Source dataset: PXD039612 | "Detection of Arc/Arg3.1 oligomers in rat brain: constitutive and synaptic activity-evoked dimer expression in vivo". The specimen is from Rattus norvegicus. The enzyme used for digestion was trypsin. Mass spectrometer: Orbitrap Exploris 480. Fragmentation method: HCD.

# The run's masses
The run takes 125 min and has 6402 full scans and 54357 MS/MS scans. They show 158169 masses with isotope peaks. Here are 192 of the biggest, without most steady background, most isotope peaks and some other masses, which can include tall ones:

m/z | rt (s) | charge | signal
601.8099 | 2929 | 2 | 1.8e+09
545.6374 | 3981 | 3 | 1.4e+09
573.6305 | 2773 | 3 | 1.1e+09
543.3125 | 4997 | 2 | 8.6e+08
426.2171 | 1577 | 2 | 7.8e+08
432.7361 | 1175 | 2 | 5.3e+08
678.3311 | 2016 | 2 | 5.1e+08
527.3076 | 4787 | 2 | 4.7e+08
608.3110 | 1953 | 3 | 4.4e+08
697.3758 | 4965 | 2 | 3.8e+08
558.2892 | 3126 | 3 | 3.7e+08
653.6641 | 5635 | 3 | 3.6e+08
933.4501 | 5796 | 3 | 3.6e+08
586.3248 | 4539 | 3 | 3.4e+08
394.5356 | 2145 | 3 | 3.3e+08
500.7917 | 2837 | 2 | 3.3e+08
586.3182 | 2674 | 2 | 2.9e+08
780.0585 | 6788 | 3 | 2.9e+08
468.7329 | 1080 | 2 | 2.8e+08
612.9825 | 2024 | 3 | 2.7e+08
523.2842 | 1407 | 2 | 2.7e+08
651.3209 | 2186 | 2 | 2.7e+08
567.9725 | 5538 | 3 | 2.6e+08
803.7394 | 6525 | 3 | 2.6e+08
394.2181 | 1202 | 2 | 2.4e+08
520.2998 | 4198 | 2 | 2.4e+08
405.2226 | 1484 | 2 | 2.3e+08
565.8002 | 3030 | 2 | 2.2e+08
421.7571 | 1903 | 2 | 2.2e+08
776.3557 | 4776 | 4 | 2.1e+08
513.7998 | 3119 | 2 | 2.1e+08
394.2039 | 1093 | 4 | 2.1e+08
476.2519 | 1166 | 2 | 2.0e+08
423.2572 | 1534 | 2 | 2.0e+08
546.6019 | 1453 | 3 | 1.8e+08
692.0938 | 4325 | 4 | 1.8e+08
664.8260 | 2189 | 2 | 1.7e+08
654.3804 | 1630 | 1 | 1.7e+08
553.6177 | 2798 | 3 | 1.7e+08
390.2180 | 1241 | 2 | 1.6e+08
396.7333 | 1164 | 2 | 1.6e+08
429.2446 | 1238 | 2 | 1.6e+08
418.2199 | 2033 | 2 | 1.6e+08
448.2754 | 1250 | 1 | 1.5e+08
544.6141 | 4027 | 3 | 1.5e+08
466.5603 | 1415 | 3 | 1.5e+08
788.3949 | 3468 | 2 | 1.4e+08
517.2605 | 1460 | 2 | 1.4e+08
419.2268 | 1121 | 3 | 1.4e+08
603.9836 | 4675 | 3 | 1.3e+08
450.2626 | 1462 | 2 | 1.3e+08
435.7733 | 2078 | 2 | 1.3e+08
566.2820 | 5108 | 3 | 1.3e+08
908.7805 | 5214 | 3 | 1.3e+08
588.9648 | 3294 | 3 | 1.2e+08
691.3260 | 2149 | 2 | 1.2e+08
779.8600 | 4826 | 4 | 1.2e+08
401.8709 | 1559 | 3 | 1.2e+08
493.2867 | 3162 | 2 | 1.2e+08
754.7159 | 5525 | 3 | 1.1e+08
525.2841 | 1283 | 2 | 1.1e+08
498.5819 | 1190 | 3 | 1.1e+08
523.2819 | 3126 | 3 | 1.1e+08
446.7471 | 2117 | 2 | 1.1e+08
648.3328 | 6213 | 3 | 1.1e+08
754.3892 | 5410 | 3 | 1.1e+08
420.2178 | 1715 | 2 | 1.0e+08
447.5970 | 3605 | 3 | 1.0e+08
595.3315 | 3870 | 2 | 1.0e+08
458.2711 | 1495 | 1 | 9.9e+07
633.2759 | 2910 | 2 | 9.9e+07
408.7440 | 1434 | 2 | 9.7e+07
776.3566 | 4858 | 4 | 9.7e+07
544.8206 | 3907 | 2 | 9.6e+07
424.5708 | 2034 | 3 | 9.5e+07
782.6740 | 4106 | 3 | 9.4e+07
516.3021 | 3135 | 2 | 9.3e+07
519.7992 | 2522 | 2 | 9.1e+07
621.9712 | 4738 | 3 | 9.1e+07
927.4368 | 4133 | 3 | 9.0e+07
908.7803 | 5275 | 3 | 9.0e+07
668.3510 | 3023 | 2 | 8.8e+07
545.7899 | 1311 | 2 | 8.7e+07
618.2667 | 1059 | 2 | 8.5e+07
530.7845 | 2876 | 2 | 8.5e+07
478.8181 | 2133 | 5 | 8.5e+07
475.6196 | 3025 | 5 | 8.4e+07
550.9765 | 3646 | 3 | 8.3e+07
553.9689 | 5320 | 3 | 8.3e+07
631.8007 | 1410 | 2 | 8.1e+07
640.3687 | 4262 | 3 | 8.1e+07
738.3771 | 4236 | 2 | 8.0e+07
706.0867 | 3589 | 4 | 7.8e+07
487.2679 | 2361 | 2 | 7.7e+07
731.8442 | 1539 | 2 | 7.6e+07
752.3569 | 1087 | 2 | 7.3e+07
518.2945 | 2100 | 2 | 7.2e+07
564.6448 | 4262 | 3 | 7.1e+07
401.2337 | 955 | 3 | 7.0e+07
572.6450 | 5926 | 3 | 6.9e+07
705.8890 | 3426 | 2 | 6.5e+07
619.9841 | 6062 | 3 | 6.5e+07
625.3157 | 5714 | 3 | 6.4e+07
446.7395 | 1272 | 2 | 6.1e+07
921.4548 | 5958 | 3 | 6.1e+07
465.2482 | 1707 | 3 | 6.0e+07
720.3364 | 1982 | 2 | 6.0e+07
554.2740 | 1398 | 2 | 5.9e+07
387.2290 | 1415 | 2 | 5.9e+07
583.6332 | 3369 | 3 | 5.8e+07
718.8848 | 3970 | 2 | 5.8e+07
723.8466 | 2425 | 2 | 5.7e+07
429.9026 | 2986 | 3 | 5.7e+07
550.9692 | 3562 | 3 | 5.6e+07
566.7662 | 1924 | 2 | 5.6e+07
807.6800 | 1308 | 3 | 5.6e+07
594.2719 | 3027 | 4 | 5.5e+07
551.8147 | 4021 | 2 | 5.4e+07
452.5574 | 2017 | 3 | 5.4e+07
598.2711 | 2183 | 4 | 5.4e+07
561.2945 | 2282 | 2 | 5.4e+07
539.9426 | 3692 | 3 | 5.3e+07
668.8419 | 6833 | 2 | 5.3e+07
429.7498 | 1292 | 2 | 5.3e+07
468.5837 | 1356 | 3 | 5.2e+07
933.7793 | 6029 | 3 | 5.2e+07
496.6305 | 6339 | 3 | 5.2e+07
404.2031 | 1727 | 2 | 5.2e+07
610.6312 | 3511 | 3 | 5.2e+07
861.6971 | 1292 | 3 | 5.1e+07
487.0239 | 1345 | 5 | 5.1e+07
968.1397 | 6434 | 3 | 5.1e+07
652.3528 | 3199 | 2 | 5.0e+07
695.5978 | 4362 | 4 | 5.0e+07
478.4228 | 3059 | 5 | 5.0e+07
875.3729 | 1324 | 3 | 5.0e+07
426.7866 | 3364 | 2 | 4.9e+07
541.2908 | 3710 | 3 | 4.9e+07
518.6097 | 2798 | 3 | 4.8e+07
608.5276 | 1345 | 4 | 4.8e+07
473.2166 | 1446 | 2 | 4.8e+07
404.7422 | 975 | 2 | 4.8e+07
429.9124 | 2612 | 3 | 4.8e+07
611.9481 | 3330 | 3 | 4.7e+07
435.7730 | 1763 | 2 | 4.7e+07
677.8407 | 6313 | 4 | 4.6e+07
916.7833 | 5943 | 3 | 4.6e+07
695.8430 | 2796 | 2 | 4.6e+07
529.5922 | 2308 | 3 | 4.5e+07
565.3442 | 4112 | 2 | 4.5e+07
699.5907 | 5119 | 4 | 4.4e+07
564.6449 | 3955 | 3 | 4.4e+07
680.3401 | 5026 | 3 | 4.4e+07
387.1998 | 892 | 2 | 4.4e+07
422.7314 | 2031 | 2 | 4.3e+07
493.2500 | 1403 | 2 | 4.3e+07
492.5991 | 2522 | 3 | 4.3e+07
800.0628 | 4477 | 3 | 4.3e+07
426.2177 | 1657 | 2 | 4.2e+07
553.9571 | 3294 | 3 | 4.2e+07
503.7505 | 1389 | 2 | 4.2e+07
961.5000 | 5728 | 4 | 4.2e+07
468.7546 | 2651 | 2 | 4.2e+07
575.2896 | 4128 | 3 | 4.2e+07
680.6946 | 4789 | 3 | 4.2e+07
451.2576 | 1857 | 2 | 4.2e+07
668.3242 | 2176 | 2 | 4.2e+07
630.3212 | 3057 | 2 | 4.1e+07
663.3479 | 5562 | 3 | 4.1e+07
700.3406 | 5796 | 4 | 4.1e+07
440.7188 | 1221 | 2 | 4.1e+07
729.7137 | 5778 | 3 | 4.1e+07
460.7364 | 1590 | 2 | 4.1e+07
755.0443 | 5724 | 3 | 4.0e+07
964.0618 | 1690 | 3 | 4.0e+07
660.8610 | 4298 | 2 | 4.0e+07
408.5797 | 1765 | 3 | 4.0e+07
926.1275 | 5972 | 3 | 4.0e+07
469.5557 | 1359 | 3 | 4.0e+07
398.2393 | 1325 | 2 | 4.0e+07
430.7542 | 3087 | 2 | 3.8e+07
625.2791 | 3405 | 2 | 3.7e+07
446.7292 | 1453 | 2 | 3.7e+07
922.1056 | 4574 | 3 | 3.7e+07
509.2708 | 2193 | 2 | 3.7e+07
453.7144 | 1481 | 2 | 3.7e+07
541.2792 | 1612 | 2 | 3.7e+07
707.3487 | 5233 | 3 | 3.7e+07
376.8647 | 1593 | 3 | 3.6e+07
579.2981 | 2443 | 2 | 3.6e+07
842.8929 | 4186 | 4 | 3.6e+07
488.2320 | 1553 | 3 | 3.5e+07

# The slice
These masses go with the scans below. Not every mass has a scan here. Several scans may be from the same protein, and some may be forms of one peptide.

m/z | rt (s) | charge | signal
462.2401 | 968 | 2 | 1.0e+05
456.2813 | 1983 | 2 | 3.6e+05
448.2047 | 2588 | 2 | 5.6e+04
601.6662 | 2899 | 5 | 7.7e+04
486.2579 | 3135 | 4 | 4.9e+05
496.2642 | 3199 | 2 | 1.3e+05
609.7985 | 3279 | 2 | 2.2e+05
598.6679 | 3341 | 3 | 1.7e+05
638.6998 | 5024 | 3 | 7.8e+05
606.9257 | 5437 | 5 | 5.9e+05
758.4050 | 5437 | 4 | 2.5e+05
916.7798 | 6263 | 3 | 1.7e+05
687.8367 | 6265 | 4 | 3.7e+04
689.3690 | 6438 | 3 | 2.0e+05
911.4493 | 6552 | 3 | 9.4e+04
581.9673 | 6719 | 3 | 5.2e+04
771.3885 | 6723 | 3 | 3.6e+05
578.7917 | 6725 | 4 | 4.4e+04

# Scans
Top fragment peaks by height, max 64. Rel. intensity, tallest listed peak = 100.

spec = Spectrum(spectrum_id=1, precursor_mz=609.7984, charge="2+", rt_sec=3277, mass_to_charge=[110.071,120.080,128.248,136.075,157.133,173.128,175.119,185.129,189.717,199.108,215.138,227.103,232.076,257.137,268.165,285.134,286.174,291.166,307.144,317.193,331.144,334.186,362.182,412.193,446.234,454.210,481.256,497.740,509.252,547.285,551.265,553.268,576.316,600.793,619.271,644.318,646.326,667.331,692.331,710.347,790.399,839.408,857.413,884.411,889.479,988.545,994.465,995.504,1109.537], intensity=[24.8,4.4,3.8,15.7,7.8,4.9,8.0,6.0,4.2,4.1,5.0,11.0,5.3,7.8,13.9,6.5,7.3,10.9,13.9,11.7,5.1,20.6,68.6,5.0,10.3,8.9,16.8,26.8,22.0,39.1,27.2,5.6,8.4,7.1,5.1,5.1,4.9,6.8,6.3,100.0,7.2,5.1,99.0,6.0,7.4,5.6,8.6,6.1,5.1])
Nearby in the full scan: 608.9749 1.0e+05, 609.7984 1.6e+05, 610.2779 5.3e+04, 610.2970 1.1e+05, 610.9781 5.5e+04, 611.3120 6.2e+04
Marked peaks: Imm-H 110.071, Imm-F 120.080, Imm-Y 136.075, y1 175.119, int(HF-CO) 257.137, int(HF) 285.134, y3 317.193, a3 334.186, b3 362.182, y4 446.234, a4 481.256, y8²⁺ 497.740, b4 509.252, y5 547.285, parent-H2O²⁺ 600.793, y6-H2O 692.331, y6 710.347, y7-H2O 839.408, y7 857.413, y8 994.465
Match: [-17.0265]-QLHFYTEAAR [very strong]
Apparently also in the isolation window: C[+57.0215]AVVDVPFGGAK (2+, m/z 610.31): b2 232.076, b3 331.144, y6 576.316, y9 889.479, y10 988.545

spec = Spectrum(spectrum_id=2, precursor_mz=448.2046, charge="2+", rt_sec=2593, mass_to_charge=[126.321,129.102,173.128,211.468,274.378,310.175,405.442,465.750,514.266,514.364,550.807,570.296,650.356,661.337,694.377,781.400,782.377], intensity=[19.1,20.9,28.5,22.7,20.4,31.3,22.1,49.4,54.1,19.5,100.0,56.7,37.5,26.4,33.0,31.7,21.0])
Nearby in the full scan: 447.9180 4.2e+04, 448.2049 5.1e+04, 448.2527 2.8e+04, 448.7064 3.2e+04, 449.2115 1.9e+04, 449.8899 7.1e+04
Marked peaks: y1-H2O 129.102, y2 310.175, y4 514.266, y5 661.337
Match: M[+15.9949]SFGFYK [very strong]

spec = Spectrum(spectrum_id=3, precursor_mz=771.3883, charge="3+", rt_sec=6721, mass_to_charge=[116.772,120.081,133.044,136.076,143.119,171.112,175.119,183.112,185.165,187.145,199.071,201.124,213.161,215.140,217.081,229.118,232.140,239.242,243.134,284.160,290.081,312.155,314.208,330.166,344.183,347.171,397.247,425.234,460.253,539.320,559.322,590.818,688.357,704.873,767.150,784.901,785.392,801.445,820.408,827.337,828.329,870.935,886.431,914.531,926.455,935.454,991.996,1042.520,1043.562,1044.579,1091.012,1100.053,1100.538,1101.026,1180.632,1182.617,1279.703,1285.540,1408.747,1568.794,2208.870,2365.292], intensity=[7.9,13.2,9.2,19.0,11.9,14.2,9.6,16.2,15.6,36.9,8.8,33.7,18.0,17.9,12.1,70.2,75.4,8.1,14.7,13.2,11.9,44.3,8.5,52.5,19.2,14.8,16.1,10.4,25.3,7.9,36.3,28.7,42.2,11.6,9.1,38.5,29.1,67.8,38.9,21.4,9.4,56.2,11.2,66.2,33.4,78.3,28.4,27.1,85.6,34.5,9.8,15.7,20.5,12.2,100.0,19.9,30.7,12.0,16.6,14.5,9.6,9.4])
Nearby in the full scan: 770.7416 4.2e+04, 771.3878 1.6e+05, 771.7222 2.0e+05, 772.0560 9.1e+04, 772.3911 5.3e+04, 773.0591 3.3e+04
Marked peaks: Imm-C(cam) 133.044, y1 175.119, int(VL-CO) 185.165, int(TL-CO) 187.145, int(DT-H2O) 199.071, a2 201.124, int(VL) 213.161, int(TL) 215.140, int(DT) 217.081, b2 229.118, y2 232.140, int(LE) 243.134, int(C[+57.0215]E) 290.081, b3-H2O 312.155, b3 330.166, int(TLE) 344.183, y3 347.171, b4-H2O 425.234, y4 460.253, y5 559.322, y10²⁺ 590.818, y6 688.357, y12²⁺ 704.873, y13²⁺ 784.901, y7 801.445, y14²⁺ 820.408, y15²⁺ 870.935, y8 914.531, y16-H2O²⁺ 926.455, y16²⁺ 935.454, y17²⁺ 991.996, y18²⁺ 1042.520, y9 1043.562, y10 1180.632, y11 1279.703, y12 1408.747, y13 1568.794
Match: LDTLETAC[+57.0215]EVHEILEVLDGR [very strong]

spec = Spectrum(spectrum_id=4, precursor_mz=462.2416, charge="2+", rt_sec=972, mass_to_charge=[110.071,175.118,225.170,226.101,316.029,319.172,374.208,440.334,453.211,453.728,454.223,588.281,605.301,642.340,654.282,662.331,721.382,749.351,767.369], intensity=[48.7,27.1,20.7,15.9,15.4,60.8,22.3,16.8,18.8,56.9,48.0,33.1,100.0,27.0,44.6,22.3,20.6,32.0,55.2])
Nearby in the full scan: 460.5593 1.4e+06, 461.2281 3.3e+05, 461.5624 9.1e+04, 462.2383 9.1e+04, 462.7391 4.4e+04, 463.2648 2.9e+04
Marked peaks: y1 175.118, y3 319.172, parent-NH3²⁺ 453.728, b5-NH3 588.281, b5 605.301, y6 654.282, b6 662.331, b7 749.351, y7 767.369
Match: RLGYDGSR [moderate]

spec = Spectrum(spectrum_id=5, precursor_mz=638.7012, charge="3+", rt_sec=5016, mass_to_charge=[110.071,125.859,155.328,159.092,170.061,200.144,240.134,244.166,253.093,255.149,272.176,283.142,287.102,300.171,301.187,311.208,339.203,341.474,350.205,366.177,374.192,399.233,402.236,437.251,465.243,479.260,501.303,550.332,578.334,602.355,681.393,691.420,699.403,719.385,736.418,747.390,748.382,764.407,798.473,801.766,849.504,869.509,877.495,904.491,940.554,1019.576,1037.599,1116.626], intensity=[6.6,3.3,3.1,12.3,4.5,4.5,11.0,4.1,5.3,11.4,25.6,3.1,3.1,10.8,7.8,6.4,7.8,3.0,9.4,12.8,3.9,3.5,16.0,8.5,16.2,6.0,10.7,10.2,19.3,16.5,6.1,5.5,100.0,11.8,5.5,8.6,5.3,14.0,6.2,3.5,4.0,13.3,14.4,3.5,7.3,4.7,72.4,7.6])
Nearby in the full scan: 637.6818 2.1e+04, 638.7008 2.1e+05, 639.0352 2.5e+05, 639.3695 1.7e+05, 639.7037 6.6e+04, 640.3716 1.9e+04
Marked peaks: Imm-H 110.071, Imm-W 159.092, int(PAA) 240.134, y2 244.166, int(DH) 253.093, a2 272.176, b2 300.171, y3 301.187, int(PAAV) 339.203, y7²⁺ 350.205, int(IDH) 366.177, y4 402.236, int(VIDH) 465.243, int(IDHI) 479.260, y5 501.303, y6 602.355, y7-H2O 681.393, y7 699.403, a6 736.418, b6 764.407, y8 798.473, a7 849.504, y9 869.509, b7 877.495, y10 940.554, y11 1037.599, b10 1116.626
Match: WLVIDHIPAAVPTVTGPK [very strong]

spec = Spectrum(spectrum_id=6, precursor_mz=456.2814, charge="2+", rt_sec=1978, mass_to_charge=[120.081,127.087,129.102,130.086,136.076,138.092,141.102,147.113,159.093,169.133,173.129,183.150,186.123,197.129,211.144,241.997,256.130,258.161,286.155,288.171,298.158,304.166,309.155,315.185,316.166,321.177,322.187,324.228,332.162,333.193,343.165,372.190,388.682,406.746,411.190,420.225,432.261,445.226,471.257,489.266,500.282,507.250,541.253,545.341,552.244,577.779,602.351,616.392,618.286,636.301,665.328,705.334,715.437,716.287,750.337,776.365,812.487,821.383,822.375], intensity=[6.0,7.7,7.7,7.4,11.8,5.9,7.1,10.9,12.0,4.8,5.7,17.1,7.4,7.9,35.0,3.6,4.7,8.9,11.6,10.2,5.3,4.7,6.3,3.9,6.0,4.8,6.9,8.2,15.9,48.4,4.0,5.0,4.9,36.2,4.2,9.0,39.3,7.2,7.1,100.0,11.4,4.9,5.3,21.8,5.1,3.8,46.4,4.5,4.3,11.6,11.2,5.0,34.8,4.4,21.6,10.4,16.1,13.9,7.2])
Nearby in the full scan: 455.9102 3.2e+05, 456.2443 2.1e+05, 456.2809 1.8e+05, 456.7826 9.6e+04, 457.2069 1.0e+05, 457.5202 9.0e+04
Marked peaks: y1-H2O 129.102, y1-NH3 130.086, y1 147.113, a2 169.133, b2 197.129, int(PAS) 256.130, y3 321.177, int(PLI) 324.228, y8²⁺ 406.746, y5-H2O 471.257, y5 489.266, y6 602.351, y7 715.437, y8 812.487
Match: VPLIPASSK [very strong]

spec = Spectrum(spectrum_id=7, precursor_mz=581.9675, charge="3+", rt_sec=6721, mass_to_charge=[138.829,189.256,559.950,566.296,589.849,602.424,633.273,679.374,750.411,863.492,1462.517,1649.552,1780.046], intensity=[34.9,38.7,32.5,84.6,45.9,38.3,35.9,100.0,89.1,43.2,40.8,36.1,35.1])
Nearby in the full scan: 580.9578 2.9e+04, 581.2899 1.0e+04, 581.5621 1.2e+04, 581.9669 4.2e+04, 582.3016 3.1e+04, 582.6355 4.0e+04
Marked peaks: y4 566.296, y5 679.374, y6 750.411, y7 863.492
Match: LYIC[+57.0215]EMALALDYLR [strong]

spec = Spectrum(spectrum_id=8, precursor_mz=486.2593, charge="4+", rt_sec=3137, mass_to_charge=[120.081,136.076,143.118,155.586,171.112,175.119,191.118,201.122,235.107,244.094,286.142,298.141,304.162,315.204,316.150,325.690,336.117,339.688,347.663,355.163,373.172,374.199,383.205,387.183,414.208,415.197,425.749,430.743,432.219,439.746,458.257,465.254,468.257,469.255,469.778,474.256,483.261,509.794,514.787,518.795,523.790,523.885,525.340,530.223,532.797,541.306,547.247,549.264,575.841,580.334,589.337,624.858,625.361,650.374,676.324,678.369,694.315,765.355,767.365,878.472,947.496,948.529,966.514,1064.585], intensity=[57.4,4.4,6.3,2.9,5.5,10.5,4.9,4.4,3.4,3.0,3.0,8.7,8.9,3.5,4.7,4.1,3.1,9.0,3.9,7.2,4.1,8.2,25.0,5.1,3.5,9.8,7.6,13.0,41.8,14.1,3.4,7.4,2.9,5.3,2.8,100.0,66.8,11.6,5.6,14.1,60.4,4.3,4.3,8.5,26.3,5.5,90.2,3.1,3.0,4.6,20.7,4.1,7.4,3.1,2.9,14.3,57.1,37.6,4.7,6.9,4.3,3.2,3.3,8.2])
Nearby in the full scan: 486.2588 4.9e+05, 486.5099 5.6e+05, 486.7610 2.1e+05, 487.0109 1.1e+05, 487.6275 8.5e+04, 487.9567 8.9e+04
Marked peaks: Imm-F 120.081, y1 175.119, int(SL) 201.122, int(DQ) 244.094, y2 304.162, b6²⁺ 339.688, y5²⁺ 347.663, b7-H2O²⁺ 374.199, b7²⁺ 383.205, y3-H2O 414.208, y3-NH3 415.197, b8-H2O²⁺ 430.743, y3 432.219, b8²⁺ 439.746, b9-H2O²⁺ 474.256, b9²⁺ 483.261, b10-H2O²⁺ 523.790, y4-NH3 530.223, b10²⁺ 532.797, b5 541.306, y4 547.247, b11-H2O²⁺ 580.334, b11²⁺ 589.337, b12²⁺ 624.858, a6 650.374, b6 678.369, y5 694.315, y6 765.355, b10 1064.585
Match: SSRPLHSLSVLAFDQER [very strong]

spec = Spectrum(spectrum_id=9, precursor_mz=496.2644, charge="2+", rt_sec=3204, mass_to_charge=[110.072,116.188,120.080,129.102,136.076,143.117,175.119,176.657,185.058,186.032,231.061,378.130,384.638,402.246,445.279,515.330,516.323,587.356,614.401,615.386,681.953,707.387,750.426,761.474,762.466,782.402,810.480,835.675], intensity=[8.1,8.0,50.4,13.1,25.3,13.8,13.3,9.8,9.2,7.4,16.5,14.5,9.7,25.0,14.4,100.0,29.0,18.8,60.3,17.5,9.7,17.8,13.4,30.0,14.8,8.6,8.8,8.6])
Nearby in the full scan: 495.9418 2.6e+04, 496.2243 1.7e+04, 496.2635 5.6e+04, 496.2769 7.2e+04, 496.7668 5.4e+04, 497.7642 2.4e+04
Marked peaks: Imm-F 120.080, y1 175.119, b2 231.061, b3 378.130, y3 402.246, y4 515.330, y5 614.401, y6 761.474
Match: DDFVLVQR [very strong]

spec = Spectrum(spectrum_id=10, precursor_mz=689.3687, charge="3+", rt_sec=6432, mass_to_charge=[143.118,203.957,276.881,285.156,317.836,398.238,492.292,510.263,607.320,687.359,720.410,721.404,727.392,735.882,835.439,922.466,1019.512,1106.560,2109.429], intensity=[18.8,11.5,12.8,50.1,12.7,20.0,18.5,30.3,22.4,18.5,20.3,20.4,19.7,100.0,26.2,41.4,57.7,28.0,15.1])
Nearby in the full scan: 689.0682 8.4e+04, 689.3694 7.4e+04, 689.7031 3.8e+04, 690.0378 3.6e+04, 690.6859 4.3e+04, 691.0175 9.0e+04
Marked peaks: a2 143.118, b3 285.156, b4 398.238, y4 492.292, y9²⁺ 510.263, y5 607.320, y13²⁺ 687.359, y6 720.410, y14²⁺ 735.882, y7 835.439, y8 922.466, y9 1019.512, y10 1106.560
Match: GINLPTPPGLSPSDLDAFVR [very strong]

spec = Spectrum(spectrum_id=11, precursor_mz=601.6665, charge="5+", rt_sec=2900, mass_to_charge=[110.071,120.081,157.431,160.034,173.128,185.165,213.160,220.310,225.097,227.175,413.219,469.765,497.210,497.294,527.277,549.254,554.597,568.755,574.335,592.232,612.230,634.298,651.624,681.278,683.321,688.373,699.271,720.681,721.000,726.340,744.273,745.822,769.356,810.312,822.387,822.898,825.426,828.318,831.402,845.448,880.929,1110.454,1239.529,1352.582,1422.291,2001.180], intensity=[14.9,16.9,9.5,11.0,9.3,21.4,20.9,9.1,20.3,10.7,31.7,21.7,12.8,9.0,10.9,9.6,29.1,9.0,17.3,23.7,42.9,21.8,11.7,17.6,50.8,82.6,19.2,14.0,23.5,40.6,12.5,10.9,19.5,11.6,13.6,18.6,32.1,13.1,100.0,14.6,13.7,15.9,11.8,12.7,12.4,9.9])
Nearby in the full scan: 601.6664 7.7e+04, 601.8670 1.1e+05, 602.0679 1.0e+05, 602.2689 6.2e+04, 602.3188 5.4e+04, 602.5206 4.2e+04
Marked peaks: Imm-H 110.071, Imm-F 120.081, b2 225.097, y7²⁺ 413.219, y8²⁺ 469.765, b5 497.210, y9²⁺ 527.277, y5 574.335, b6 612.230, y17³⁺ 634.298, y18³⁺ 683.321, y6 688.373, b7 699.271, y19³⁺ 726.340, y20³⁺ 769.356, b8-H2O 810.312, y7 825.426, b8 828.318
Match: SHSANDSEEFFREDDGGADLHNATNLR [strong]

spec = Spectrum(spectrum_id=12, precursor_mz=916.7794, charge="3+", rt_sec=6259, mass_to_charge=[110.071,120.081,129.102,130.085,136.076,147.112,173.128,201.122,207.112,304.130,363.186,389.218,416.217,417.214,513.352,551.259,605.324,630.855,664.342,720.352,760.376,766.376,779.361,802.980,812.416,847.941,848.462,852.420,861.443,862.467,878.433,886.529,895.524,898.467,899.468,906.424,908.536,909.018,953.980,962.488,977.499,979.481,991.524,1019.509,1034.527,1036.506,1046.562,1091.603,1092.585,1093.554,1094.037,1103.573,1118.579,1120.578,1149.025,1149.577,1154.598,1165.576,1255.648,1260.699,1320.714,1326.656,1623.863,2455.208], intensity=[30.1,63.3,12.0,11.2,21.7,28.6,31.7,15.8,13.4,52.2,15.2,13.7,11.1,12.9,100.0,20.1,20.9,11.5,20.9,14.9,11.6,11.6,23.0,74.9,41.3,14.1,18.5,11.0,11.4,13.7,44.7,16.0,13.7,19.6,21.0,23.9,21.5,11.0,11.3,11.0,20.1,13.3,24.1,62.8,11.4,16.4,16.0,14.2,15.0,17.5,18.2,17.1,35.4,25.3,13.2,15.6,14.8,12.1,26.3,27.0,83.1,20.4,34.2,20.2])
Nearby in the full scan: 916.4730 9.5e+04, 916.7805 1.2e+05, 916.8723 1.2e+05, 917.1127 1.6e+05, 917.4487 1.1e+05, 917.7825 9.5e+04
Marked peaks: Imm-H 110.071, Imm-F 120.081, y1-H2O 129.102, y1-NH3 130.085, y1 147.112, a2 207.112, b3-H2O 304.130, y3 363.186, int(SSLQ) 416.217, b4-H2O 417.214, y5 605.324, y6 720.352, y14²⁺ 812.416, y15²⁺ 847.941, y16²⁺ 898.467, y7 906.424, y17-NH3²⁺ 953.980, y17²⁺ 962.488, y8 1019.509, y9 1118.579, y20-NH3²⁺ 1149.025, y10 1255.648, y11 1326.656, y14 1623.863, b22-H2O 2455.208
Match: FSSLQDM[+15.9949]QTAPSLAHVLWDELSEK [very strong]

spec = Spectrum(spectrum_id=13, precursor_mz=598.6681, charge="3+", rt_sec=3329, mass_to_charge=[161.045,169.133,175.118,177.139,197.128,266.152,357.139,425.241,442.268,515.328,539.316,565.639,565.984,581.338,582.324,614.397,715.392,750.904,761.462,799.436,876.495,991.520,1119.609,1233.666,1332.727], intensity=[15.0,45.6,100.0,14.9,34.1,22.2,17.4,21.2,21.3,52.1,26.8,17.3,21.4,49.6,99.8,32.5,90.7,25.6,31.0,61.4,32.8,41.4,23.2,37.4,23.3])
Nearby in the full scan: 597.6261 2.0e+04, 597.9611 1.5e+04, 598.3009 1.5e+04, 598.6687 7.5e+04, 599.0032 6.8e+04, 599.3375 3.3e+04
Compared with scan 9, the neutral mass is about 802.47 Da heavier. The peaks in common include scan 9's y1, y4, y5 and y6.
Marked peaks: a2 169.133, y1 175.118, b2 197.128, int(PPA) 266.152, y4 515.328, y5 614.397, y12²⁺ 715.392, y13²⁺ 750.904, y6 761.462, y14²⁺ 799.436, y7 876.495, y8 991.520, y9 1119.609, y10 1233.666, y11 1332.727
Match: VPPAPVNKDDFVLVQR [very strong]

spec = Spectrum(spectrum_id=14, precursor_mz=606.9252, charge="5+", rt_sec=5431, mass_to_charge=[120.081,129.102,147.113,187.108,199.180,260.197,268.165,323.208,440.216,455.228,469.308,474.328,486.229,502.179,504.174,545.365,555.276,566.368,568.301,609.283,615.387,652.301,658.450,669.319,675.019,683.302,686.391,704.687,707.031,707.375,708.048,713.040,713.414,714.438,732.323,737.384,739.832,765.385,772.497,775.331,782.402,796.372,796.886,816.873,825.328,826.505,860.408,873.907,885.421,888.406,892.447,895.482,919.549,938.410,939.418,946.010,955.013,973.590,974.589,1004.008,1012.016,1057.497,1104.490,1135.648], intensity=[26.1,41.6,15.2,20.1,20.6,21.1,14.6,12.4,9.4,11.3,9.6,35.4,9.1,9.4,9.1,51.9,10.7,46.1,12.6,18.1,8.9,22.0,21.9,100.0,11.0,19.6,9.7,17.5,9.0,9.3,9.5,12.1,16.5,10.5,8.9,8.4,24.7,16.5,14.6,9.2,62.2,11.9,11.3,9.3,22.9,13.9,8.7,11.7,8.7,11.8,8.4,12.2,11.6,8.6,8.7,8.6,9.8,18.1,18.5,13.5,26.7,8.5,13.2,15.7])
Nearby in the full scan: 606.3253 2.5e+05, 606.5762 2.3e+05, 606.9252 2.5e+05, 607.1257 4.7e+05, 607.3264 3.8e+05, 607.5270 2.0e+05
Marked peaks: Imm-F 120.081, y1-H2O 129.102, y1 147.113, a2 187.108, y2 260.197, int(PDNI) 440.216, int(KPDN) 455.228, y4 474.328, y5 545.365, b5 555.276, b6-NH3 652.301, y6 658.450, b6 669.319, y18³⁺ 675.019, b19³⁺ 704.687, b7-NH3 765.385, y7 772.497, b7 782.402, b8 895.482, y8 919.549, y18²⁺ 1012.016, y10 1135.648
Match: DVKPDNILLDEQGHAHLTDFNIATIIK [very strong]

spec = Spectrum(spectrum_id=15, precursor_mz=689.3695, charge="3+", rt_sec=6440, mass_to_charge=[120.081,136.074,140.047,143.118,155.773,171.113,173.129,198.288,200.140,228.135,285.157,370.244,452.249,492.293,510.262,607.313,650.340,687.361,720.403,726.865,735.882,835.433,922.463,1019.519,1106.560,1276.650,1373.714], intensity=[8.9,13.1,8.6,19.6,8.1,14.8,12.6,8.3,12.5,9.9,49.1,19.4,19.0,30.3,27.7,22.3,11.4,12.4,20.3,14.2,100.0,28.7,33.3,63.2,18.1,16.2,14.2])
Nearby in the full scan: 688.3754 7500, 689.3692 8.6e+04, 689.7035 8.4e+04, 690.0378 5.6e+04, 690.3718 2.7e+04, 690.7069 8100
The same precursor as scan 10 and at about the same time. Shared peaks include that scan's y6, y7, y8, y9, y9²⁺, y10, y13²⁺ and y14²⁺.
Marked peaks: Imm-F 120.081, a2 143.118, b2 171.113, int(IN-CO) 200.140, int(IN) 228.135, b3 285.157, int(PPGLS) 452.249, y4 492.293, y9²⁺ 510.262, y5 607.313, y13²⁺ 687.361, y6 720.403, y14²⁺ 735.882, y7 835.433, y8 922.463, y9 1019.519, y10 1106.560, y12 1276.650, y13 1373.714
Match: GINLPTPPGLSPSDLDAFVR [very strong]

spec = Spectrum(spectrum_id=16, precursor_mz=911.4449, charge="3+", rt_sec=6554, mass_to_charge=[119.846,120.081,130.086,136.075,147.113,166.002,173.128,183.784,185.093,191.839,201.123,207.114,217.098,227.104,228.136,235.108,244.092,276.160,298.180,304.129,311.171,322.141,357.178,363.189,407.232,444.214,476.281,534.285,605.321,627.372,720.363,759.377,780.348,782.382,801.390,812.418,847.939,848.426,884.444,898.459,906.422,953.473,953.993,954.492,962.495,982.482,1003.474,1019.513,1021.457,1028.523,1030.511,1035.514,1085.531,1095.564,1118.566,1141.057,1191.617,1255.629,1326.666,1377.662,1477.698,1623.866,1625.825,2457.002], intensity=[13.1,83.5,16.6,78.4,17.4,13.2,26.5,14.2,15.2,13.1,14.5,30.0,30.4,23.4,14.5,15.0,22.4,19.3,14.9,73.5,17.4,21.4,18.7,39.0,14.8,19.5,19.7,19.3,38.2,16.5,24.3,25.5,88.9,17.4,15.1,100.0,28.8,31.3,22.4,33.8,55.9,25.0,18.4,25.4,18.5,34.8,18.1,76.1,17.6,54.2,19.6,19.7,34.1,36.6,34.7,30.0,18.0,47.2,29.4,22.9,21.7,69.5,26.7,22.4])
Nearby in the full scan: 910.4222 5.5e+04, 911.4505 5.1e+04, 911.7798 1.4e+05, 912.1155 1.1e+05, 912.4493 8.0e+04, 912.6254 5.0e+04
Compared with scan 12, this peptide measures about 16.00 Da lighter. Recurring here: that scan's y9, y10, y11, y14, y14²⁺, y15²⁺, y16²⁺ and y17²⁺.
Marked peaks: Imm-F 120.081, y1-NH3 130.086, y1 147.113, int(SL-CO) 173.128, int(PS) 185.093, int(SL) 201.123, a2 207.114, b2-H2O 217.098, b2 235.108, int(QD) 244.092, y2 276.160, b3-H2O 304.129, b3 322.141, int(LQD) 357.178, y3 363.189, y5 605.321, y14²⁺ 812.418, y15²⁺ 847.939, b16-H2O²⁺ 848.426, y16²⁺ 898.459, y7 906.422, y17-H2O²⁺ 953.473, y17-NH3²⁺ 953.993, y17-NH3²⁺ 13C 954.492, y17²⁺ 962.495, y8 1019.513, y19²⁺ 1085.531, y9 1118.566, y20-NH3²⁺ 1141.057, y10 1255.629, y11 1326.666, b14 1477.698, y14 1623.866
Match: FSSLQDMQTAPSLAHVLWDELSEK [very strong]

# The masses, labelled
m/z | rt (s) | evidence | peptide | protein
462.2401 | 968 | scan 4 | RLGYDGSR (uncertain) | Cc2d1a, if the peptide is right
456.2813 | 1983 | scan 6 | VPLIPASSK | Cc2d1a
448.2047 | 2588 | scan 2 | M[+15.9949]SFGFYK | Uncharacterized protein KIAA0930 homolog (Q4G008)
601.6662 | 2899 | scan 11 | SHSANDSEEFFREDDGGADLHNATNLR | Uncharacterized protein KIAA0930 homolog (Q4G008)
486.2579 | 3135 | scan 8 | SSRPLHSLSVLAFDQER | Cc2d1a
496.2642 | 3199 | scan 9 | DDFVLVQR | Cc2d1a
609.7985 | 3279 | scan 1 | [-17.0265]-QLHFYTEAAR | Cc2d1a
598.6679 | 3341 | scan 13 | VPPAPVNKDDFVLVQR | Cc2d1a
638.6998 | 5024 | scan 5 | WLVIDHIPAAVPTVTGPK | Cc2d1a
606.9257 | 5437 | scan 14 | DVKPDNILLDEQGHAHLTDFNIATIIK | Stk32c
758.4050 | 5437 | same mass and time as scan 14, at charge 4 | DVKPDNILLDEQGHAHLTDFNIATIIK | Stk32c
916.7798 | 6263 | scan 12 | FSSLQDM[+15.9949]QTAPSLAHVLWDELSEK | Stk32c
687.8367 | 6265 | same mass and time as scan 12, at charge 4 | FSSLQDM[+15.9949]QTAPSLAHVLWDELSEK | Stk32c
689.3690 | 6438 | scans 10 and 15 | GINLPTPPGLSPSDLDAFVR | Cc2d1a
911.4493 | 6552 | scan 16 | FSSLQDMQTAPSLAHVLWDELSEK | Stk32c
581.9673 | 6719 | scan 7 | LYIC[+57.0215]EMALALDYLR | Stk32c
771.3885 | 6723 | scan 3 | LDTLETAC[+57.0215]EVHEILEVLDGR | Cc2d1a
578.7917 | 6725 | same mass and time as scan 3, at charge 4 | LDTLETAC[+57.0215]EVHEILEVLDGR | Cc2d1a

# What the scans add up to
- Scans 1, 3, 5, 6, 8, 9, 10, 13 and 15: 8 peptides of Coiled-coil and C2 domain-containing protein 1A (Cc2d1a, Q66HA5). These scans cover residues 539-554, 655-674, 749-768, 797-814, 817-825, 831-847 and 902-911 of its 941 residues. Scan 4 may belong here too.
- Scans 2 and 11: 2 peptides of Uncharacterized protein KIAA0930 homolog (Q4G008). These scans cover residues 231-237 and 322-348 of its 404 residues.
- Scans 7, 12, 14 and 16: 3 peptides of Serine/threonine-protein kinase 32C (Stk32c, A6HXA9). These scans cover residues 196-209, 217-243 and 342-365 of its 488 residues.